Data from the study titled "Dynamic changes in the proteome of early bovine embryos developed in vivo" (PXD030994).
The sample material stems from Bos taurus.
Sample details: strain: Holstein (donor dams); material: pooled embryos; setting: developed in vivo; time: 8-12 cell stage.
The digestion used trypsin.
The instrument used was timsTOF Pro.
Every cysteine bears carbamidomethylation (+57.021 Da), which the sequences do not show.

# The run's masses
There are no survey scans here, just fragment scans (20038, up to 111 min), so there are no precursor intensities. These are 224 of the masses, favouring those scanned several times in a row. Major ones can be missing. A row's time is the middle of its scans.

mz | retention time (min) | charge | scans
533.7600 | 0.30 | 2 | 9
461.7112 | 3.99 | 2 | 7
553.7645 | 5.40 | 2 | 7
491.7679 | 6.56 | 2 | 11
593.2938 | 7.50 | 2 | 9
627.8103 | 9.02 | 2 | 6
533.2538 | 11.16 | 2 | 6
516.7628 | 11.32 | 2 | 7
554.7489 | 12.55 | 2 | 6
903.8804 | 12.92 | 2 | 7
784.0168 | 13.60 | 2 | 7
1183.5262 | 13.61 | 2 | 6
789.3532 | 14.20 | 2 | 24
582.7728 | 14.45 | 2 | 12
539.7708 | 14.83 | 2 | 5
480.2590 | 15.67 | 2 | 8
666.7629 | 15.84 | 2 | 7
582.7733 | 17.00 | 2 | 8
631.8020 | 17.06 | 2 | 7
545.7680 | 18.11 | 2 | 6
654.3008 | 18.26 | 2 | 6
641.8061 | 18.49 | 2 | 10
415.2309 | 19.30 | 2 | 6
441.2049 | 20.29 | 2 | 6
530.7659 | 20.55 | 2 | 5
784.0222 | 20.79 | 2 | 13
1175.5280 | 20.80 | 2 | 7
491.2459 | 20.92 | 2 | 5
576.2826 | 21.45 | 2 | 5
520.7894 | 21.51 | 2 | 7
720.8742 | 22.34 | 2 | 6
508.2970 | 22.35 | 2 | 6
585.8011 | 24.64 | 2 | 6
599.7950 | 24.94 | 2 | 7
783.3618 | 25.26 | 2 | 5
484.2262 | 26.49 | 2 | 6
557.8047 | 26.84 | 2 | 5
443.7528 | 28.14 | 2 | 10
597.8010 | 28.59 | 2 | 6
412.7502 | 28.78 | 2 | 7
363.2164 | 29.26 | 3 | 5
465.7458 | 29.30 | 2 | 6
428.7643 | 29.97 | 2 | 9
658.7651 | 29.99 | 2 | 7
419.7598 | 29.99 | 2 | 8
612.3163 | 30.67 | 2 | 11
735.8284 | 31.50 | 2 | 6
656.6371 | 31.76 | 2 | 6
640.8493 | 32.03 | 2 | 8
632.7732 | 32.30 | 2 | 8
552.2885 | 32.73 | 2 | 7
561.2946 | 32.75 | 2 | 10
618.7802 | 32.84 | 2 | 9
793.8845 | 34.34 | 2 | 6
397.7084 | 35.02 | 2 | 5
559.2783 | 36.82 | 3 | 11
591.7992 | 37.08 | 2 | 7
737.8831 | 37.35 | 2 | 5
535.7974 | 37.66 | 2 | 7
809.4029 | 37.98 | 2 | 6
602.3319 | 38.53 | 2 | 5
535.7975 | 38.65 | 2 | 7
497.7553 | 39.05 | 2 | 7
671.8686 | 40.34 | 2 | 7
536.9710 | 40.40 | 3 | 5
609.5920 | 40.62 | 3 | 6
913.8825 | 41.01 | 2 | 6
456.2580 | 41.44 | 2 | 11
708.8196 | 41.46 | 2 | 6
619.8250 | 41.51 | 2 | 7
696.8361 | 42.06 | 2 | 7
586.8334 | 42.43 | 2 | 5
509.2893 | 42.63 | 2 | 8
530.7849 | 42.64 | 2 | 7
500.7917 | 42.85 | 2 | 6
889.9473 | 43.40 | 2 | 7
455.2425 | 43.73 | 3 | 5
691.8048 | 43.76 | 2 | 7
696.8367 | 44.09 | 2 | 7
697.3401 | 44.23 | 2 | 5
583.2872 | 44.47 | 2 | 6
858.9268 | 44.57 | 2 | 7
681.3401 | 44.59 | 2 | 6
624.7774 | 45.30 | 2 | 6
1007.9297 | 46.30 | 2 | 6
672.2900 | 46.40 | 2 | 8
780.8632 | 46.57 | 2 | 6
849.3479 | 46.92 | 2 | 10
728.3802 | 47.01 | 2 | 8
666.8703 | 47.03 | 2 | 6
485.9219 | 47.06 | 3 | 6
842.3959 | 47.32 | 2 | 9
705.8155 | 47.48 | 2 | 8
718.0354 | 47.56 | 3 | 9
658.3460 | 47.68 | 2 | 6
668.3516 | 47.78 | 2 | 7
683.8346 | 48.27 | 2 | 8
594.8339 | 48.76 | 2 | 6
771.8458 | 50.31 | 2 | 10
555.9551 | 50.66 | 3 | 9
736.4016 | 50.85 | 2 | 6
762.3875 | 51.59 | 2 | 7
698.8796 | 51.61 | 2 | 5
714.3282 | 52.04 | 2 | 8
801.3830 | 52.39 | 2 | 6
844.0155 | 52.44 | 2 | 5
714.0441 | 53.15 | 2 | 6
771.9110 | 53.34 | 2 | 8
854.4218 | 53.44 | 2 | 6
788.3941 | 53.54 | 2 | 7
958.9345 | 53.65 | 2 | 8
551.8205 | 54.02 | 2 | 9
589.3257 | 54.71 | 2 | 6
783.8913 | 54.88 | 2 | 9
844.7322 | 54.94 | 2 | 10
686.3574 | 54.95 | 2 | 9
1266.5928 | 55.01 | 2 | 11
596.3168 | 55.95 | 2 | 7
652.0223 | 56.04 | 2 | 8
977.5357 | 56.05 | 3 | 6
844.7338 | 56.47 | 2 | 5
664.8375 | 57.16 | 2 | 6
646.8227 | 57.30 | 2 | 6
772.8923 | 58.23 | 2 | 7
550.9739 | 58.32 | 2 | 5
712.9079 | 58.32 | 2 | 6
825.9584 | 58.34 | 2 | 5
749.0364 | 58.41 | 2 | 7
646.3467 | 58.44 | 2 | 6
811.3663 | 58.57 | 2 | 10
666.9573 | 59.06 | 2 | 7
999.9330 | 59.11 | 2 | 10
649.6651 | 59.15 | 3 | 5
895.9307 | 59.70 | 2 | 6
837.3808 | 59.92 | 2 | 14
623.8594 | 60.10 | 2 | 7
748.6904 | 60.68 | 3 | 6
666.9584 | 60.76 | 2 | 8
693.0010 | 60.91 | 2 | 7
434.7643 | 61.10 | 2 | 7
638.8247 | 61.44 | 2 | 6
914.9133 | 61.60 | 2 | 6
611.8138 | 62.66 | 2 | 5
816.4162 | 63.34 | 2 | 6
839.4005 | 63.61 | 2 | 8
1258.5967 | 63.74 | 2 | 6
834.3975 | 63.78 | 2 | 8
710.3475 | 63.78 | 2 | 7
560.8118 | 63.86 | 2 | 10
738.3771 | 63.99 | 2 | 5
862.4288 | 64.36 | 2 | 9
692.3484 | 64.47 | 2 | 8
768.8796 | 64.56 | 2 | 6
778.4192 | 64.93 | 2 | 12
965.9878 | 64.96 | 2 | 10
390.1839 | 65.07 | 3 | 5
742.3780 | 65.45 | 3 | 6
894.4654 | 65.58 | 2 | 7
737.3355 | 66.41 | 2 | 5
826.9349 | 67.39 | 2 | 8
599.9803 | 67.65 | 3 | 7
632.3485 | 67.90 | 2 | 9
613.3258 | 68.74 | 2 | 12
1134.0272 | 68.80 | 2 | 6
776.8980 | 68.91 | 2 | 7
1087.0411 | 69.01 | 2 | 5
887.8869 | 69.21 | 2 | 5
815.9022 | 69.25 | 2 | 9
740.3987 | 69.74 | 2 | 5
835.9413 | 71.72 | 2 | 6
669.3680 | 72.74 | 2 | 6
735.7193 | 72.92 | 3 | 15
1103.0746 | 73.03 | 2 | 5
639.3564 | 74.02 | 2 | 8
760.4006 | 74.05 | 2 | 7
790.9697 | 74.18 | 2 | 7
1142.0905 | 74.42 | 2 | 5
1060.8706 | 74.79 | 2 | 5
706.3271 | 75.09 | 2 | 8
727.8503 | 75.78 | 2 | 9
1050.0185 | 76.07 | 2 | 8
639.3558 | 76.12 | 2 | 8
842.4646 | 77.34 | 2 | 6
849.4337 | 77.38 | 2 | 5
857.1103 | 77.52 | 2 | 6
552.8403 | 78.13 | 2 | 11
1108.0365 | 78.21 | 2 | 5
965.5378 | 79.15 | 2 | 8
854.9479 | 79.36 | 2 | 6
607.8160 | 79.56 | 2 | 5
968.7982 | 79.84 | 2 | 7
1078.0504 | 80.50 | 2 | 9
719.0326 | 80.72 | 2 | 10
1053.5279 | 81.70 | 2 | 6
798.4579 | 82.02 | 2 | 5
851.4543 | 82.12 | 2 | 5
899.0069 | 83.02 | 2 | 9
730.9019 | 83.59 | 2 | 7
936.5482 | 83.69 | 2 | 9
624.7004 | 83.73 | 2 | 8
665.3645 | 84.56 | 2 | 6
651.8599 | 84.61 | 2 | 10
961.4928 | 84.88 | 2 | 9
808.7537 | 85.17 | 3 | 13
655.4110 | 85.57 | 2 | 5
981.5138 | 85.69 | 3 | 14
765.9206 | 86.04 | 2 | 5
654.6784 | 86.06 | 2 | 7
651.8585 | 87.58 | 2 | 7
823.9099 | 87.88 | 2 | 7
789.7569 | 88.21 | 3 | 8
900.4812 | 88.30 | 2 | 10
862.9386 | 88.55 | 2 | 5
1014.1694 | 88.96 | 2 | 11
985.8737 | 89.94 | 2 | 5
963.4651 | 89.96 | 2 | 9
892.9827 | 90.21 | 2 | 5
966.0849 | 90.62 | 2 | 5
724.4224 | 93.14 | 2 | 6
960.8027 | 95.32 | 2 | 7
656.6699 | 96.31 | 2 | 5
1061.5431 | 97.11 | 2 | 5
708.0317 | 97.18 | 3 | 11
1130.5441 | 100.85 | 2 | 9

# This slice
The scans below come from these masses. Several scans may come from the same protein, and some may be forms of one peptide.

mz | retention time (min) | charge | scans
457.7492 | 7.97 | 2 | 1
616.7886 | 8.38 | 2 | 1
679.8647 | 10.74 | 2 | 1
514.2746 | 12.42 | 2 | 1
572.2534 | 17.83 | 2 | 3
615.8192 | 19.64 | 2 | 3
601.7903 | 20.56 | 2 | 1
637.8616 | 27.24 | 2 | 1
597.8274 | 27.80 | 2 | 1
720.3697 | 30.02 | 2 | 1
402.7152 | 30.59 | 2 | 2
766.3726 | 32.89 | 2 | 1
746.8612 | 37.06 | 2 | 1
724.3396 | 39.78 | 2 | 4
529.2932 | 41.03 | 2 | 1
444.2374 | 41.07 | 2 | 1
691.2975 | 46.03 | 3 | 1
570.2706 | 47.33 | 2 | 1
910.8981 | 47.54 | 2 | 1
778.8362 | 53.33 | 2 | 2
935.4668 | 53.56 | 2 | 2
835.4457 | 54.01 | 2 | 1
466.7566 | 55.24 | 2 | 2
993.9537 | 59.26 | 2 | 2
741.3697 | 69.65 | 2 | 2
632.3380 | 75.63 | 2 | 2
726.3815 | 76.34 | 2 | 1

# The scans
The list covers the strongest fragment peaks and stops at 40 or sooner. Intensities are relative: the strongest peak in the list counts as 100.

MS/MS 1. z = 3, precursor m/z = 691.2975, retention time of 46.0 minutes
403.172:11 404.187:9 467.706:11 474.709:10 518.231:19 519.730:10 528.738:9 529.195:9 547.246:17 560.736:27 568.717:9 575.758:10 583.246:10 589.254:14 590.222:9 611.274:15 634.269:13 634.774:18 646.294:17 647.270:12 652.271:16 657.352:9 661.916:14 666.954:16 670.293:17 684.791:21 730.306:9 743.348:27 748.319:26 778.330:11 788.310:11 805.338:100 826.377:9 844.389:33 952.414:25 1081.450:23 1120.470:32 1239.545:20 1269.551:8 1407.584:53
Fragment assignments: none
Hits: no peptide assigned

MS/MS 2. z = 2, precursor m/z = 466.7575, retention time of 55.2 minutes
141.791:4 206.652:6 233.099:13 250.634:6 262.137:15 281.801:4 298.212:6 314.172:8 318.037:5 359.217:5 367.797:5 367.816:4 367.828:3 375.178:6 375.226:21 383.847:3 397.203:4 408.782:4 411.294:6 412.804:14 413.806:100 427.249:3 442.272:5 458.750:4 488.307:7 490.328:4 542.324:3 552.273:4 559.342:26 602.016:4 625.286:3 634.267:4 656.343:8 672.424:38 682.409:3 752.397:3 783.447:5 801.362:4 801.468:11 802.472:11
Fragment assignments:
| m/z | ion |
|---|---|
| 262.137 | y2 +DK |
| 375.226 | y3 +L |
| 488.307 | y4 +I |
| 559.342 | y5 +A |
| 672.424 | y6 +L |
| 801.468 | y7 +E |
| 542.324 | y5-NH3 |
| 783.447 | y7-H2O |
| 233.099 | a2 |
| 298.212 | LAI internal |
| 314.172 | ELA internal |
| 411.294 | LAIL internal |
| 802.472 | y7 isotope |
Hits:
  MELAILDK, almost certain, 99%
Protein: Cyclin-G1 (CCNI2, E1BC90)

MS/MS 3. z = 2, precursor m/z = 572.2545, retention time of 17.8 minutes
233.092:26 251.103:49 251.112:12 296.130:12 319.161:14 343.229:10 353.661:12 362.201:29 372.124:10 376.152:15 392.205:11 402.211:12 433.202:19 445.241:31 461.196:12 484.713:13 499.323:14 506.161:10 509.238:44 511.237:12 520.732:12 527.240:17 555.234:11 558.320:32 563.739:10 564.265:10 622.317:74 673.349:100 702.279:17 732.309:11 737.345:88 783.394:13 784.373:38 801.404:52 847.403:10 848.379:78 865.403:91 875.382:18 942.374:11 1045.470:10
Fragment assignments:
| m/z | ion |
|---|---|
| 362.201 | y3 +NTK |
| 509.238 | y4 +M[Oxidation] |
| 622.317 | y5 +L |
| 737.345 | y6 +D |
| 865.403 | y7 +Q |
| 433.202 | y7++ |
| 445.241 | y4-CH4SO |
| 558.320 | y5-CH4SO |
| 673.349 | y6-CH4SO |
| 801.404 | y7-CH4SO |
| 847.403 | y7-H2O |
| 848.379 | y7-NH3 |
| 251.103 | a2 |
| 563.739 | precursor-NH3++ |
| 376.152 | DLM[Oxidation] internal |
Hits:
  DYQDLM[Oxidation]NTK, almost certain, 99%
Protein: Keratin 2 (KRT2, G3MZ71) (or a close relative)

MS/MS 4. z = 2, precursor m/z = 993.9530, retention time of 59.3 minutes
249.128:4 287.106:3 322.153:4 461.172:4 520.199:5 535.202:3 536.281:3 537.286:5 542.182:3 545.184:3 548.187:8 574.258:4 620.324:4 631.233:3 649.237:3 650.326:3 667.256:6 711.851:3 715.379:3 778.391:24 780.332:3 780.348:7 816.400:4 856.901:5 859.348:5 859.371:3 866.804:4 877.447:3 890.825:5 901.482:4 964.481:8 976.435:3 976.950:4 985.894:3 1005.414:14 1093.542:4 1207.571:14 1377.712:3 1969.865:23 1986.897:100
Fragment assignments:
| m/z | ion |
|---|---|
| 322.153 | y2 +M[Oxidation]R |
| 536.281 | y4 +TI |
| 650.326 | y5 +N |
| 778.391 | y6 +Q |
| 877.447 | y7 +V |
| 964.481 | y8 +S |
| 1093.542 | y9 +E |
| 1207.571 | y10 +N |
| 667.256 | b6 |
| 780.348 | b7 +L |
| 461.172 | b4-H2O |
| 649.237 | b6-H2O |
| 1005.414 | b9-H2O |
| 249.128 | a2 |
| 1986.897 | precursor |
Hits:
  EFDSSTLNESVQNTIM[Oxidation]R, almost certain, 99%
Protein: Protein YIPF6 (YIPF6, A6QLC6)

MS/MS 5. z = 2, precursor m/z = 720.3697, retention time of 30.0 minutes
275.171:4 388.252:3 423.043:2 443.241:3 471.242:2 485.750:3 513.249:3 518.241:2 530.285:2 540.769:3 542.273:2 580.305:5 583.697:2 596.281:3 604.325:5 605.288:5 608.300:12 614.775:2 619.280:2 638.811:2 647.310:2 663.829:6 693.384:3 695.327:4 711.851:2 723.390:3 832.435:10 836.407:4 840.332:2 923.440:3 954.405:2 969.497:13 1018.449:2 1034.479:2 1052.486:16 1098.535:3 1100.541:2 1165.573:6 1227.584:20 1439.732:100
Fragment assignments:
| m/z | ion |
|---|---|
| 275.171 | y2 +QK |
| 388.252 | y3 +I |
| 604.325 | y5 +SE |
| 832.435 | y7 +LD |
| 969.497 | y8 +H |
| 1098.535 | y9 +E |
| 1227.584 | y10 +E |
| 663.829 | y11++ +V |
| 471.242 | b4 |
| 608.300 | b5 +H |
| 836.407 | b7 +LD |
| 923.440 | b8 +S |
| 1052.486 | b9 +E |
| 1165.573 | b10 +I |
| 647.310 | b11++ +Q |
| 540.769 | y9-H2O++ |
| 605.288 | y10-H2O++ |
| 1034.479 | b9-H2O |
| 638.811 | b11-NH3++ |
| 580.305 | a5 |
| 711.851 | precursor-NH3++ |
| 1439.732 | precursor |
Hits:
  LVEEHLDSEIQK, almost certain, 99%
Protein: Thioredoxin domain-containing protein 9 (TXNDC9, O18883)

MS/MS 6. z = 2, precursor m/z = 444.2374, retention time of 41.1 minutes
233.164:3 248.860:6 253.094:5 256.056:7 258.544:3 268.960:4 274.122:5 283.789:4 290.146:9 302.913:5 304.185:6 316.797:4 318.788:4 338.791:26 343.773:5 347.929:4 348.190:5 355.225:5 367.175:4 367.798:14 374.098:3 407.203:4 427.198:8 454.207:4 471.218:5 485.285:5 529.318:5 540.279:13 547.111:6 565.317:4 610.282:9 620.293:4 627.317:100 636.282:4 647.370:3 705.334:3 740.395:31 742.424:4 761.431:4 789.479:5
Fragment assignments:
| m/z | ion |
|---|---|
| 290.146 | y2 +DR |
| 427.198 | y3 +H |
| 540.279 | y4 +I |
| 627.317 | y5 +S |
| 740.395 | y6 +I |
| 348.190 | b3 +FIS |
| 610.282 | y5-NH3 |
| 233.164 | a2 |
Hits:
  FISIHDR, almost certain, 99%
Protein: Malic enzyme (ME1, B8YB77)

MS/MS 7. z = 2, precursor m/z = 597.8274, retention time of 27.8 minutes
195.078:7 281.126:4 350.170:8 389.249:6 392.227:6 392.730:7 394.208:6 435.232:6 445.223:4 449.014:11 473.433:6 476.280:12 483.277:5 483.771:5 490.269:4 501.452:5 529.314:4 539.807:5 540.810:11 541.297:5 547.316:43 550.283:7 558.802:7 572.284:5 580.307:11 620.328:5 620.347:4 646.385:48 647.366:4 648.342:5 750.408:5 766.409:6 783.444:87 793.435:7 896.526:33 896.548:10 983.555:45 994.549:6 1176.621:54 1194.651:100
Fragment assignments:
| m/z | ion |
|---|---|
| 389.249 | y3 +LTR |
| 476.280 | y4 +S |
| 547.316 | y5 +A |
| 646.385 | y6 +V |
| 783.444 | y7 +H |
| 392.227 | y7++ |
| 896.526 | y8 +L |
| 983.555 | y9 +S |
| 540.810 | y10++ +P |
| 648.342 | b6 |
| 766.409 | y7-NH3 |
| 483.277 | y9-H2O++ |
| 483.771 | y9-NH3++ |
| 195.078 | b2-NH3 |
| 281.126 | b3-H2O |
| 394.208 | b4-H2O |
| 620.347 | a6 |
| 1194.651 | precursor |
| 435.232 | PSLH internal |
Hits:
  NPSLHVASLTR, almost certain, 99%
Protein: Cyclin-G1 (CCNI2, E1BC90)

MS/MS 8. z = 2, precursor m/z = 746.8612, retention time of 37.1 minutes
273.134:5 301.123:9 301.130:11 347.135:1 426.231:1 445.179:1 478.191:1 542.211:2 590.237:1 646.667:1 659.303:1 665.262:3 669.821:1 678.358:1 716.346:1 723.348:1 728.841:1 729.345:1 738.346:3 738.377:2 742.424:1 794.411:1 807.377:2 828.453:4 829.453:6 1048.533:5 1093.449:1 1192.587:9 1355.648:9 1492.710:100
Fragment assignments:
| m/z | ion |
|---|---|
| 828.453 | y7 |
| 1048.533 | y9 +GY |
| 1192.587 | y11 +GS |
| 1355.648 | y12 +Y |
| 301.130 | b2 +HY |
| 445.179 | b4 +GS |
| 665.262 | b6 +GY |
| 669.821 | y12-NH3++ |
| 273.134 | a2 |
| 738.346 | precursor-NH3++ |
| 1492.710 | precursor |
Hits:
  HYGSGYSPNELLR, highly likely, 90%
Protein: Cyclin-G1 (CCNI2, E1BC90)

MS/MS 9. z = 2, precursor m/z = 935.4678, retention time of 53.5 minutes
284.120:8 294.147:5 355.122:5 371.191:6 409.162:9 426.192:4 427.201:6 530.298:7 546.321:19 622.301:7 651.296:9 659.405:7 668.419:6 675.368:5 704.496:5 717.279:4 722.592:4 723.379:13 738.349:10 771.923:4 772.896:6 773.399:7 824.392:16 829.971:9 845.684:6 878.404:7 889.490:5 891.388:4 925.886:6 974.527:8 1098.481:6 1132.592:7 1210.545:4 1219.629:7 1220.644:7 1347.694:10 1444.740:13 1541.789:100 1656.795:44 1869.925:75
Fragment assignments:
| m/z | ion |
|---|---|
| 546.321 | y5 |
| 659.405 | y6 +I |
| 974.527 | y8 +WE |
| 1132.592 | y10 +GT |
| 1219.629 | y11 +S |
| 1347.694 | y12 +Q |
| 1444.740 | y13 +P |
| 1541.789 | y14 +P |
| 1656.795 | y15 +D |
| 426.192 | b4 |
| 738.349 | b7 +PQS |
| 878.404 | b9-H2O |
| 1869.925 | precursor |
| 371.191 | EIQ internal |
Hits:
  VNDPPQSGTWEIQVTAK, almost certain, 99%
Protein: von Willebrand factor A domain-containing protein 7 (VWA7, Q0V8J4)

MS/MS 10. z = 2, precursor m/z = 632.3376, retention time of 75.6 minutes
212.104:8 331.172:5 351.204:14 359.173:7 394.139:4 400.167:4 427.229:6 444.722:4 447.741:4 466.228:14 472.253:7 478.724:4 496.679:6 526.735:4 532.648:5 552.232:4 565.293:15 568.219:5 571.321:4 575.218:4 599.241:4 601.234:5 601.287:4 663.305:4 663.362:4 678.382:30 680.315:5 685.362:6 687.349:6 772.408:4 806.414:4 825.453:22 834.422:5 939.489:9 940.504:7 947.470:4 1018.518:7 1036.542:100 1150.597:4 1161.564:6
Fragment assignments:
| m/z | ion |
|---|---|
| 351.204 | y3 +FGK |
| 466.228 | y4 +D |
| 565.293 | y5 +V |
| 678.382 | y6 +L |
| 825.453 | y7 +F |
| 939.489 | y8 +N |
| 1036.542 | y9 +P |
| 1150.597 | y10 +N |
| 1018.518 | y9-H2O |
| 212.104 | NP internal |
| 359.173 | PNF internal |
| 472.253 | PNFL internal |
| 571.321 | PNFLV internal |
Hits:
  LNPNFLVDFGK, almost certain, 99%
Protein: Methanethiol oxidase (SELENBP1, Q2KJ32)

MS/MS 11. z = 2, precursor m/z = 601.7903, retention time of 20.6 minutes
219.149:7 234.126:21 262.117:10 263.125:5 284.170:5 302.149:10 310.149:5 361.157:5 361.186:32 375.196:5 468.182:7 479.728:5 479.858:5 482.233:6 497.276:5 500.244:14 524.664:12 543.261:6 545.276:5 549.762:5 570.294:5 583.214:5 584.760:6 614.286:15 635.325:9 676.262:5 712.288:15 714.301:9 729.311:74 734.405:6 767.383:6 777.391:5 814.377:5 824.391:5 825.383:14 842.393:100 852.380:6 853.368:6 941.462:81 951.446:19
Fragment assignments:
| m/z | ion |
|---|---|
| 284.170 | y2 +HK |
| 500.244 | y4 +TD |
| 614.286 | y5 +N |
| 729.311 | y6 +D |
| 842.393 | y7 +L |
| 941.462 | y8 +V |
| 262.117 | b2 +NF |
| 361.186 | b3 +V |
| 482.233 | y4-H2O |
| 712.288 | y6-NH3 |
| 824.391 | y7-H2O |
| 468.182 | NTDH internal |
Hits:
  NFVLDNTDHK, almost certain, 99%
Protein: Cap-specific mRNA (nucleoside-2'-O-)-methyltransferase 1 (CMTR1, A2VE39)

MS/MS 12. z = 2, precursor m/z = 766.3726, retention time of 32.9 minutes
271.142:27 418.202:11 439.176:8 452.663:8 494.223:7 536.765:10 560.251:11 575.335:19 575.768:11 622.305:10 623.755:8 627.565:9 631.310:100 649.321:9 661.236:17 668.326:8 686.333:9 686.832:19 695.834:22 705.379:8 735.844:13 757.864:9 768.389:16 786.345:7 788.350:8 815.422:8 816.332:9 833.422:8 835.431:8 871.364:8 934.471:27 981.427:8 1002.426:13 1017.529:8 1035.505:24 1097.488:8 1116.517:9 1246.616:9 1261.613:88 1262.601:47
Fragment assignments:
| m/z | ion |
|---|---|
| 575.335 | y5 |
| 833.422 | y7 +EE |
| 934.471 | y8 +T |
| 1261.613 | y11 +PET |
| 631.310 | y11++ |
| 271.142 | b3 +AAQ |
| 622.305 | y11-H2O++ |
| 686.333 | y12-H2O++ |
| 757.864 | precursor-NH3++ |
Hits:
  AAQPETTEEVTDLK, highly likely, 90%
Protein: Shootin-1 (SHTN1, A0A3Q1MCX8)

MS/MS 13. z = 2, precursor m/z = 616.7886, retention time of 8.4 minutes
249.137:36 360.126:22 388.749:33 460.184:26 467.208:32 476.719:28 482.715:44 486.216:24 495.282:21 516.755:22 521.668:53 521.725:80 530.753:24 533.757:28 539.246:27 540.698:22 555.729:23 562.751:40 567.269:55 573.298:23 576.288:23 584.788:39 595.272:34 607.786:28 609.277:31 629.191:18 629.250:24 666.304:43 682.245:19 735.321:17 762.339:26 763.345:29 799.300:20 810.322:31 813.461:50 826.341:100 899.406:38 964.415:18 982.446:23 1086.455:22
Fragment assignments:
| m/z | ion |
|---|---|
| 595.272 | y5 |
| 666.304 | y6 +A |
| 826.341 | y7 +C |
| 567.269 | b5 |
| 1086.455 | b10 |
| 762.339 | y7-CH4SO |
| 584.788 | precursor-CH4SO++ |
| 607.786 | precursor-H2O++ |
Hits:
  GVLHCAM[Oxidation]ETAK, highly likely, 90%
Protein: Mitochondrial dicarboxylate carrier (SLC25A10, A0AAA9TQD3)

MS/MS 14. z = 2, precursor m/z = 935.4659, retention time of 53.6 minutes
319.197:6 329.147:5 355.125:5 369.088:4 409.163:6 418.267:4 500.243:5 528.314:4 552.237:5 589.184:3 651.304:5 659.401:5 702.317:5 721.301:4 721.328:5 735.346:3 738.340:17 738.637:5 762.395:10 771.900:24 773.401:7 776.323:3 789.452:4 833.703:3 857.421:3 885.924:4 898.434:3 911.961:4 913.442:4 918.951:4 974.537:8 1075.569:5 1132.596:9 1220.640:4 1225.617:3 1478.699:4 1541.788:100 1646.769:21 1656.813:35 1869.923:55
Same precursor as scan 9 and at about the same time. Recurring here: that scan's b7, y6, y8, y10, y14 and y15.
Fragment assignments:
| m/z | ion |
|---|---|
| 319.197 | y3 +TAK |
| 418.267 | y4 +V |
| 659.401 | y6 +IQ |
| 974.537 | y8 +WE |
| 1075.569 | y9 +T |
| 1132.596 | y10 +G |
| 1541.788 | y14 |
| 1656.813 | y15 +D |
| 885.924 | y16++ +N |
| 329.147 | b3 +VND |
| 651.304 | b6 +PPQ |
| 738.340 | b7 +S |
| 528.314 | y5-H2O |
| 762.395 | y14-H2O++ |
| 721.328 | b7-NH3 |
| 1869.923 | precursor |
Hits:
  VNDPPQSGTWEIQVTAK, almost certain, 99%
Protein: von Willebrand factor A domain-containing protein 7 (VWA7, Q0V8J4)

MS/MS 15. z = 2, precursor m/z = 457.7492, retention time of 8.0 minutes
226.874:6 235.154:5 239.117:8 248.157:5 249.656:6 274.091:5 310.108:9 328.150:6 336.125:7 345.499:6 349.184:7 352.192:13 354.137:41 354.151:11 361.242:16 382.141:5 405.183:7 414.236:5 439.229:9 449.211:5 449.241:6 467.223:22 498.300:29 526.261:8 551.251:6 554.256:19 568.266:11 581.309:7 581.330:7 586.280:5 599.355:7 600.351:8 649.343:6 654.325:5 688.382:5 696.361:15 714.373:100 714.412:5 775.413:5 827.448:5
Fragment assignments:
| m/z | ion |
|---|---|
| 248.157 | y2 +TK |
| 361.242 | y3 +I |
| 498.300 | y4 +H |
| 249.656 | y4++ |
| 599.355 | y5 +T |
| 714.373 | y6 +D |
| 827.448 | y7 +L |
| 414.236 | y7++ |
| 554.256 | b5 |
| 581.330 | y5-H2O |
| 696.361 | y6-H2O |
| 349.184 | y6-NH3++ |
| 649.343 | b6-H2O |
| 526.261 | a5 |
| 449.241 | precursor-NH3++ |
| 336.125 | DTH-H2O internal |
| 354.137 | DTH internal |
| 467.223 | LDTH internal |
Hits:
  SLDTHITK, almost certain, 99%
Protein: Tubulin tyrosine ligase like 12 (TTLL12, Q08E58)

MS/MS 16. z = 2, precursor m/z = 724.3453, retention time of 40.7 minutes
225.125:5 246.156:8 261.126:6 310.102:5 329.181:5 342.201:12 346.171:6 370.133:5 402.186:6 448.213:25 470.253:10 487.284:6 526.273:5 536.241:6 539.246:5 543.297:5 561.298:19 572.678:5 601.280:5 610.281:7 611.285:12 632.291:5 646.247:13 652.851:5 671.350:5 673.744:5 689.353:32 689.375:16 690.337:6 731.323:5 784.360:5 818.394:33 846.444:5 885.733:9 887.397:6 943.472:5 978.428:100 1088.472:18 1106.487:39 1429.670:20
Fragment assignments:
| m/z | ion |
|---|---|
| 246.156 | y2 +AR |
| 448.213 | y4 +SD |
| 561.298 | y5 +L |
| 689.353 | y6 +Q |
| 818.394 | y7 +E |
| 978.428 | y8 +C |
| 1106.487 | y9 +Q |
| 610.281 | y10++ +I |
| 342.201 | b3 +LDI |
| 470.253 | b4 +Q |
| 887.397 | b7 +CEQ |
| 671.350 | y6-H2O |
| 1088.472 | y9-H2O |
| 601.280 | y10-H2O++ |
| 329.181 | QLS internal |
Hits:
  LDIQCEQLSDAR, almost certain, 99%
Protein: Ribonuclease inhibitor (RNH1, A0AAA9SSX1)

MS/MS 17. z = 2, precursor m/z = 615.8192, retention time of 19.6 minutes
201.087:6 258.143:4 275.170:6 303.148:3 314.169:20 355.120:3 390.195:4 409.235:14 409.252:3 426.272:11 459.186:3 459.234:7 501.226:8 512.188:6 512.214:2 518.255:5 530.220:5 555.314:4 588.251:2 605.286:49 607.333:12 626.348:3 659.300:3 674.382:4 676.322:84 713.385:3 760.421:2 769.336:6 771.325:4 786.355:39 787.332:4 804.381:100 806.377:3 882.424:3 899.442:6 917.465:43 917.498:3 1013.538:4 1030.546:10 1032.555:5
Fragment assignments:
| m/z | ion |
|---|---|
| 275.170 | y2 +QK |
| 390.195 | y3 +D |
| 518.255 | y4 +Q |
| 605.286 | y5 +S |
| 303.148 | y5++ |
| 676.322 | y6 +A |
| 804.381 | y7 +Q |
| 917.465 | y8 +L |
| 459.234 | y8++ |
| 1030.546 | y9 +L |
| 201.087 | b2 +EA |
| 314.169 | b3 +L |
| 555.314 | b5 +LQ |
| 626.348 | b6 +A |
| 713.385 | b7 +S |
| 258.143 | y2-NH3 |
| 501.226 | y4-NH3 |
| 588.251 | y5-NH3 |
| 659.300 | y6-NH3 |
| 899.442 | y8-H2O |
| 1013.538 | y9-NH3 |
| 409.252 | b4-H2O |
| 426.272 | ALLQ internal |
Hits:
  EALLQASQDQK, almost certain, 99%
Protein: Moesin (MSN, Q2HJ49)

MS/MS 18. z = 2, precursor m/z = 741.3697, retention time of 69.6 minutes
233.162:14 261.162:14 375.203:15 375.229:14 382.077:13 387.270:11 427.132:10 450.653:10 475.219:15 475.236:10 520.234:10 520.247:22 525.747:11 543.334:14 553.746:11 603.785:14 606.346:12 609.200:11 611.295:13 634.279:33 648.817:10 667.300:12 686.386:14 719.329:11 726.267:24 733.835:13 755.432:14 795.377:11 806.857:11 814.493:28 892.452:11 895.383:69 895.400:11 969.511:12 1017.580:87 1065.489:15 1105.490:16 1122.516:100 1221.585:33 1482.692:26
Fragment assignments:
| m/z | ion |
|---|---|
| 520.234 | y4 |
| 634.279 | y5 +N |
| 895.383 | y7 +NF |
| 1065.489 | y9 +GL |
| 1122.516 | y10 +G |
| 1221.585 | y11 +V |
| 611.295 | y11++ |
| 261.162 | b2 +LF |
| 1105.490 | y10-NH3 |
| 233.162 | a2 |
| 375.203 | LNF internal |
Hits:
  LFVGGLNFNTDER, almost certain, 99%
Protein: RNA binding motif protein 3 (RBM3, F6RBQ9)

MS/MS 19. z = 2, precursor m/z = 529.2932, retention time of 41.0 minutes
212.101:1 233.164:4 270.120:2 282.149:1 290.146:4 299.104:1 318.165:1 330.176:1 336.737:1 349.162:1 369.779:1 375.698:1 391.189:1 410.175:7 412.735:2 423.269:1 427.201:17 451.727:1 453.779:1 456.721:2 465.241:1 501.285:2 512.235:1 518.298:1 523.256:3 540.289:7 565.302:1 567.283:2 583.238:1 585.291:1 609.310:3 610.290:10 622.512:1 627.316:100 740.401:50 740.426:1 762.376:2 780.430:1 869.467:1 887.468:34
Relative to scan 6, the neutral mass is about 170.11 Da heavier. Shared peaks include scan 6's y2, y3, y4, y5 and y6. Shifted by that mass: that scan's b3 to 518.298 (b5 here).
Fragment assignments:
| m/z | ion |
|---|---|
| 290.146 | y2 +DR |
| 427.201 | y3 +H |
| 540.289 | y4 +I |
| 627.316 | y5 +S |
| 740.401 | y6 +I |
| 887.468 | y7 +F |
| 518.298 | b5 |
| 410.175 | y3-NH3 |
| 523.256 | y4-NH3 |
| 609.310 | y5-H2O |
| 610.290 | y5-NH3 |
| 869.467 | y7-H2O |
Hits:
  GLFISIHDR, almost certain, 99%
Protein: Malic enzyme (ME1, B8YB77)

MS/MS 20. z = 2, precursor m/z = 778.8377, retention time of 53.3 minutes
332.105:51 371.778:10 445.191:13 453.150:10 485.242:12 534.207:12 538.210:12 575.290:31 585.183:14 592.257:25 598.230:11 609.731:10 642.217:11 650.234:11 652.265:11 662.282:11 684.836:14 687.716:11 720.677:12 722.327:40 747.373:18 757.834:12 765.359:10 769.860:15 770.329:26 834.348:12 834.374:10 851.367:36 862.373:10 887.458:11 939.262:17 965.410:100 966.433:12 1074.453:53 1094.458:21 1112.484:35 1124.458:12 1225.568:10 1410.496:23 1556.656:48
Fragment assignments:
| m/z | ion |
|---|---|
| 575.290 | y4 |
| 722.327 | y5 +M[Oxidation] |
| 851.367 | y6 +E |
| 965.410 | y7 +N |
| 1112.484 | y8 +F |
| 1225.568 | y9 +L |
| 332.105 | b3 +SED |
| 445.191 | b4 +L |
| 592.257 | b5 +F |
| 834.348 | y6-NH3 |
| 1094.458 | y8-H2O |
| 662.282 | y10-NH3++ |
| 770.329 | precursor-NH3++ |
| 1556.656 | precursor |
Hits:
  SEDLFNEM[Oxidation]NWQK, almost certain, 99%
Protein: Inositol 1,4,5-trisphosphate-gated calcium channel ITPR1 (ITPR1, Q9TU34)

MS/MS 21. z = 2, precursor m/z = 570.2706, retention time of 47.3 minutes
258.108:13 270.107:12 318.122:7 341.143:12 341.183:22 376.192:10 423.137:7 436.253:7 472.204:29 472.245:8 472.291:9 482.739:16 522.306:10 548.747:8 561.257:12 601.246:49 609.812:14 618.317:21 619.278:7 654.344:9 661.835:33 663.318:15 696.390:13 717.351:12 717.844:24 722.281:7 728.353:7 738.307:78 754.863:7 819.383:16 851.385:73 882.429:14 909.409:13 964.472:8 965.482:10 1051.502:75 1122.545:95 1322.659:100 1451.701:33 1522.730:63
Fragment assignments: none
Hits: none found
Some peaks fit a peptide that may have been co-isolated: ADAESLASLLHEHCR, charge 3, m/z 570.27; its peaks: b3 258.108, y5 738.307, y7 964.472, y9 1122.545, y11 1322.659, y12 1451.701

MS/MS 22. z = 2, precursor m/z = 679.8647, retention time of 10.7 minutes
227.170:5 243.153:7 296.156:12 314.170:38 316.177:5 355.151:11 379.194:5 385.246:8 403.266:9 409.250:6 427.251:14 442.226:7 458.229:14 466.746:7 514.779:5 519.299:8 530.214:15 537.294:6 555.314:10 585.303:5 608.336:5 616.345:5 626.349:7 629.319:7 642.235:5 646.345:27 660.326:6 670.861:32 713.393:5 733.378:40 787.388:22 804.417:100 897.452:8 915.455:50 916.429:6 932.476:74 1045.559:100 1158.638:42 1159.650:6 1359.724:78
Compared with scan 17, this peptide measures about 128.09 Da heavier. Recurring here: scan 17's b3, b5, b6 and b7. Shifted by that mass: that scan's y2 to 403.266 (y3 here), y4 to 646.345 (y5 here), y5 to 733.378 (y6 here), y6 to 804.417 (y7 here), y7 to 932.476 (y8 here).
Fragment assignments:
| m/z | ion |
|---|---|
| 403.266 | y3 +QKK |
| 646.345 | y5 +QD |
| 733.378 | y6 +S |
| 804.417 | y7 +A |
| 932.476 | y8 +Q |
| 466.746 | y8++ |
| 1045.559 | y9 +L |
| 1158.638 | y10 +L |
| 314.170 | b3 +EAL |
| 427.251 | b4 +L |
| 555.314 | b5 +Q |
| 626.349 | b6 +A |
| 713.393 | b7 +S |
| 629.319 | y5-NH3 |
| 787.388 | y7-NH3 |
| 915.455 | y8-NH3 |
| 458.229 | y8-NH3++ |
| 514.779 | y9-NH3++ |
| 296.156 | b3-H2O |
| 409.250 | b4-H2O |
| 537.294 | b5-H2O |
| 608.336 | b6-H2O |
| 670.861 | precursor-H2O++ |
| 1159.650 | y10 isotope |
Hits:
  EALLQASQDQKK, almost certain, 99%
Protein: Moesin (MSN, Q2HJ49)

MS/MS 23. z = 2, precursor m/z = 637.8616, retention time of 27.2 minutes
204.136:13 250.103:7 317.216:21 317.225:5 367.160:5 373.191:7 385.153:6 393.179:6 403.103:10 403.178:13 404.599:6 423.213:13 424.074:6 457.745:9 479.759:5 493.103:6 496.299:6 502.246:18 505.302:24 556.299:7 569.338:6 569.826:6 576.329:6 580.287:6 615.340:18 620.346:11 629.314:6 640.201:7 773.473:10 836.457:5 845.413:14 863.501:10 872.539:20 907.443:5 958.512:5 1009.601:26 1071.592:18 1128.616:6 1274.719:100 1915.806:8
Fragment assignments:
| m/z | ion |
|---|---|
| 204.136 | y2 +GK |
| 317.216 | y3 +I |
| 773.473 | y7 |
| 872.539 | y8 +V |
| 1009.601 | y9 +H |
| 505.302 | y9++ |
| 569.338 | y10++ +Q |
| 403.178 | b3 +HQH |
| 502.246 | b4 +V |
| 615.340 | b5 +I |
| 845.413 | b7 +ET |
| 423.213 | b7++ |
| 958.512 | b8 +L |
| 479.759 | b8++ |
| 1071.592 | b9 +I |
| 1128.616 | b10 +G |
| 496.299 | y9-H2O++ |
| 556.299 | b10-NH3++ |
| 1274.719 | precursor |
Hits:
  HQHVIETLIGK, almost certain, 99%
Protein: T-complex protein 1 subunit epsilon (CCT5, F1MWD3)

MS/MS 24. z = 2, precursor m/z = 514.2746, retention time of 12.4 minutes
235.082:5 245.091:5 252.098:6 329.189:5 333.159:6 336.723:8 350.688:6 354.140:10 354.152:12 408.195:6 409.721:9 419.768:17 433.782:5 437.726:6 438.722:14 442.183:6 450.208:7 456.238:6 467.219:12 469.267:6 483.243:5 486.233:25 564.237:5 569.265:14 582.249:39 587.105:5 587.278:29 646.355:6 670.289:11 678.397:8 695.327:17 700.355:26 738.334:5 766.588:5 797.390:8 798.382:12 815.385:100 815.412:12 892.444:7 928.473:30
Fragment assignments:
| m/z | ion |
|---|---|
| 486.233 | y4 |
| 587.278 | y5 +T |
| 700.355 | y6 +L |
| 350.688 | y6++ |
| 815.385 | y7 +D |
| 408.195 | y7++ |
| 928.473 | y8 +I |
| 569.265 | y5-H2O |
| 797.390 | y7-H2O |
| 354.140 | THD internal |
Hits:
  VIDLTHDSK, almost certain, 99%
Protein: Ubiquitin carboxyl-terminal hydrolase 28 (USP28, A0A3Q1MAA7)

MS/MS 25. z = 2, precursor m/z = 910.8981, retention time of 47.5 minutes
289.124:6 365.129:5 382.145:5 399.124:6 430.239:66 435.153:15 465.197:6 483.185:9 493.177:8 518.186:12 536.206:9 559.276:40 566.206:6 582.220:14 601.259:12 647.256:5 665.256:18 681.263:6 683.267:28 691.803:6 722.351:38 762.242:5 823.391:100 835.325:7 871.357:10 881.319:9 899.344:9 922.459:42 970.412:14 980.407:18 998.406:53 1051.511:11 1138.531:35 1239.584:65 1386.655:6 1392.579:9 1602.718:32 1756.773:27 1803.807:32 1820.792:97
Fragment assignments:
| m/z | ion |
|---|---|
| 430.239 | y4 |
| 559.276 | y5 +E |
| 722.351 | y6 +Y |
| 823.391 | y7 +T |
| 922.459 | y8 +V |
| 1051.511 | y9 +E |
| 1138.531 | y10 +S |
| 1239.584 | y11 +T |
| 1386.655 | y12 +F |
| 1602.718 | y14 +TD |
| 435.153 | b4 |
| 582.220 | b5 +F |
| 683.267 | b6 +T |
| 899.344 | b8 +SE |
| 998.406 | b9 +V |
| 665.256 | b6-H2O |
| 881.319 | b8-H2O |
| 980.407 | b9-H2O |
| 970.412 | a9 |
| 1820.792 | precursor |
| 465.197 | TDFT internal |
Hits:
  AM[Oxidation]TDFTSEVTYEPASR, almost certain, 99%
Protein: Tryptophan--tRNA ligase, mitochondrial (WARS2, Q3T099)

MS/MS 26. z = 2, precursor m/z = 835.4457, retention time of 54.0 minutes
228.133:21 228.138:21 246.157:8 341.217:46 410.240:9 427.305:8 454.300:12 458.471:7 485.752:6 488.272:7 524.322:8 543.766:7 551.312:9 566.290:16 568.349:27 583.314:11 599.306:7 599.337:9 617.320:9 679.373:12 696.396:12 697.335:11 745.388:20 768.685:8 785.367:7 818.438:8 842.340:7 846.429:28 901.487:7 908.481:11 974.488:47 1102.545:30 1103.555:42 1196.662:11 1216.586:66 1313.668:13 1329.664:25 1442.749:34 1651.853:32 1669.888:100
Fragment assignments:
| m/z | ion |
|---|---|
| 246.157 | y2 +AR |
| 617.320 | y5 +EEL |
| 745.388 | y6 +Q |
| 846.429 | y7 +T |
| 974.488 | y8 +Q |
| 1102.545 | y9 +Q |
| 1216.586 | y10 +N |
| 1329.664 | y11 +L |
| 1442.749 | y12 +L |
| 228.133 | b2 +IN |
| 341.217 | b3 +L |
| 454.300 | b4 +L |
| 568.349 | b5 +N |
| 696.396 | b6 +Q |
| 599.306 | y5-H2O |
| 551.312 | b5-NH3 |
| 679.373 | b6-NH3 |
| 908.481 | b8-NH3 |
| 1669.888 | precursor |
Hits:
  INLLNQQTQEELAR, almost certain, 99%
Protein: Golgin B1 (GOLGB1, A0AAA9SMB5)

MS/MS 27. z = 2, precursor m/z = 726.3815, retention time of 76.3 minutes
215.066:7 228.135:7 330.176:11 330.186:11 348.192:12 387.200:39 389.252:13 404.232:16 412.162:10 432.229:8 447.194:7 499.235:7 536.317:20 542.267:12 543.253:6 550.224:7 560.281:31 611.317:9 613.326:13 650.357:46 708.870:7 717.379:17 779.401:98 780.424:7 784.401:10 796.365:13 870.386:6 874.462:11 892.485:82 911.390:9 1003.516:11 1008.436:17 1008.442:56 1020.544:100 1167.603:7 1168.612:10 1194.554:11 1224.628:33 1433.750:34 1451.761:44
Fragment assignments:
| m/z | ion |
|---|---|
| 389.252 | y3 +TLR |
| 536.317 | y4 +F |
| 650.357 | y5 +N |
| 779.401 | y6 +E |
| 892.485 | y7 +L |
| 1020.544 | y8 +Q |
| 1167.603 | y9 +F |
| 1224.628 | y10 +G |
| 228.135 | b2 +LN |
| 432.229 | b4 +GF |
| 560.281 | b5 +Q |
| 874.462 | y7-H2O |
| 1003.516 | y8-NH3 |
| 542.267 | b5-H2O |
| 543.253 | b5-NH3 |
| 784.401 | b7-H2O |
| 717.379 | precursor-H2O++ |
| 1451.761 | precursor |
| 447.194 | NGFQ internal |
| 1168.612 | y9 isotope |
Hits:
  LNGFQLENFTLR, almost certain, 99%
Protein: Insulin like growth factor 2 mRNA binding protein 3 (IGF2BP3, A0AAA9S0Y0)

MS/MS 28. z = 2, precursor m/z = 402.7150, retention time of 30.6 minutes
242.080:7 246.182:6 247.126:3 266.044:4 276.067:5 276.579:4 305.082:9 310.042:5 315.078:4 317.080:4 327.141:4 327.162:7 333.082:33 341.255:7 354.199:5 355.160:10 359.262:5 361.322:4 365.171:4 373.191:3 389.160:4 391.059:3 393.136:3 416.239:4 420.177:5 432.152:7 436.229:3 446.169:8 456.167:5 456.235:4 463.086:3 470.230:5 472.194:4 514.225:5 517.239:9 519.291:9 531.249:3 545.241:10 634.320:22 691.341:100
Fragment assignments:
| m/z | ion |
|---|---|
| 246.182 | y2 +VK |
| 359.262 | y3 +L |
| 519.291 | y4 +C |
| 634.320 | y5 +D |
| 691.341 | y6 +G |
| 446.169 | b4 |
| 341.255 | y3-H2O |
| 373.191 | CLV internal |
Hits:
  LGDCLVK, almost certain, 99%
Protein: ADP/ATP translocase 3 (SLC25A6, P32007) (or a close relative)

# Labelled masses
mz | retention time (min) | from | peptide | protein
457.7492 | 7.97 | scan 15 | SLDTHITK | TTLL12
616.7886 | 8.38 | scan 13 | GVLHCAM[Oxidation]ETAK | SLC25A10
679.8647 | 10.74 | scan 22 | EALLQASQDQKK | MSN
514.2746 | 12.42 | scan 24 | VIDLTHDSK | USP28
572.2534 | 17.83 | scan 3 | DYQDLM[Oxidation]NTK | KRT2 (or a close relative)
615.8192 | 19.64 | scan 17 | EALLQASQDQK | MSN
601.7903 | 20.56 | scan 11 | NFVLDNTDHK | CMTR1
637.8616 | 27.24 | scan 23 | HQHVIETLIGK | CCT5
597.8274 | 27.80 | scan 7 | NPSLHVASLTR | CCNI2
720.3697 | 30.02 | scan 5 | LVEEHLDSEIQK | TXNDC9
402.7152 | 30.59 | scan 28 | LGDCLVK | SLC25A6 (or a close relative)
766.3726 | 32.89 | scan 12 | AAQPETTEEVTDLK | SHTN1
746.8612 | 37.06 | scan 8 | HYGSGYSPNELLR | CCNI2
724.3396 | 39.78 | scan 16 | LDIQCEQLSDAR | RNH1
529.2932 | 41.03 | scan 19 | GLFISIHDR | ME1
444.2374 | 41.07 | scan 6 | FISIHDR | ME1
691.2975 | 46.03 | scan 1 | no label | -
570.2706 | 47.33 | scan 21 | no label | -
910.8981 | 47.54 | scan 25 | AM[Oxidation]TDFTSEVTYEPASR | WARS2
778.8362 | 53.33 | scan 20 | SEDLFNEM[Oxidation]NWQK | ITPR1
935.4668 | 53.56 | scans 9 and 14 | VNDPPQSGTWEIQVTAK | VWA7
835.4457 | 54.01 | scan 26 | INLLNQQTQEELAR | GOLGB1
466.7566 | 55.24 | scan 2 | MELAILDK | CCNI2
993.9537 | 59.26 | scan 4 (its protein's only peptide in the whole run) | EFDSSTLNESVQNTIM[Oxidation]R | YIPF6 (rests on one peptide)
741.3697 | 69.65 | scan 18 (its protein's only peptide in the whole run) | LFVGGLNFNTDER | RBM3 (rests on one peptide)
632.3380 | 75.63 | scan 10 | LNPNFLVDFGK | SELENBP1
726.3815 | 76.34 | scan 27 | LNGFQLENFTLR | IGF2BP3

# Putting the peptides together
- Scans 2, 7 and 8: 3 peptides of Cyclin-G1 (CCNI2, E1BC90). These scans cover residues 228-248 and 284-294 of its 361 residues.
- Scans 6 and 19: 2 peptides of Malic enzyme (ME1, B8YB77). These scans cover residues 119-127 of its 568 residues.
- Scans 17 and 22: 2 peptides of Moesin (MSN, Q2HJ49). These scans cover residues 401-412 of its 577 residues.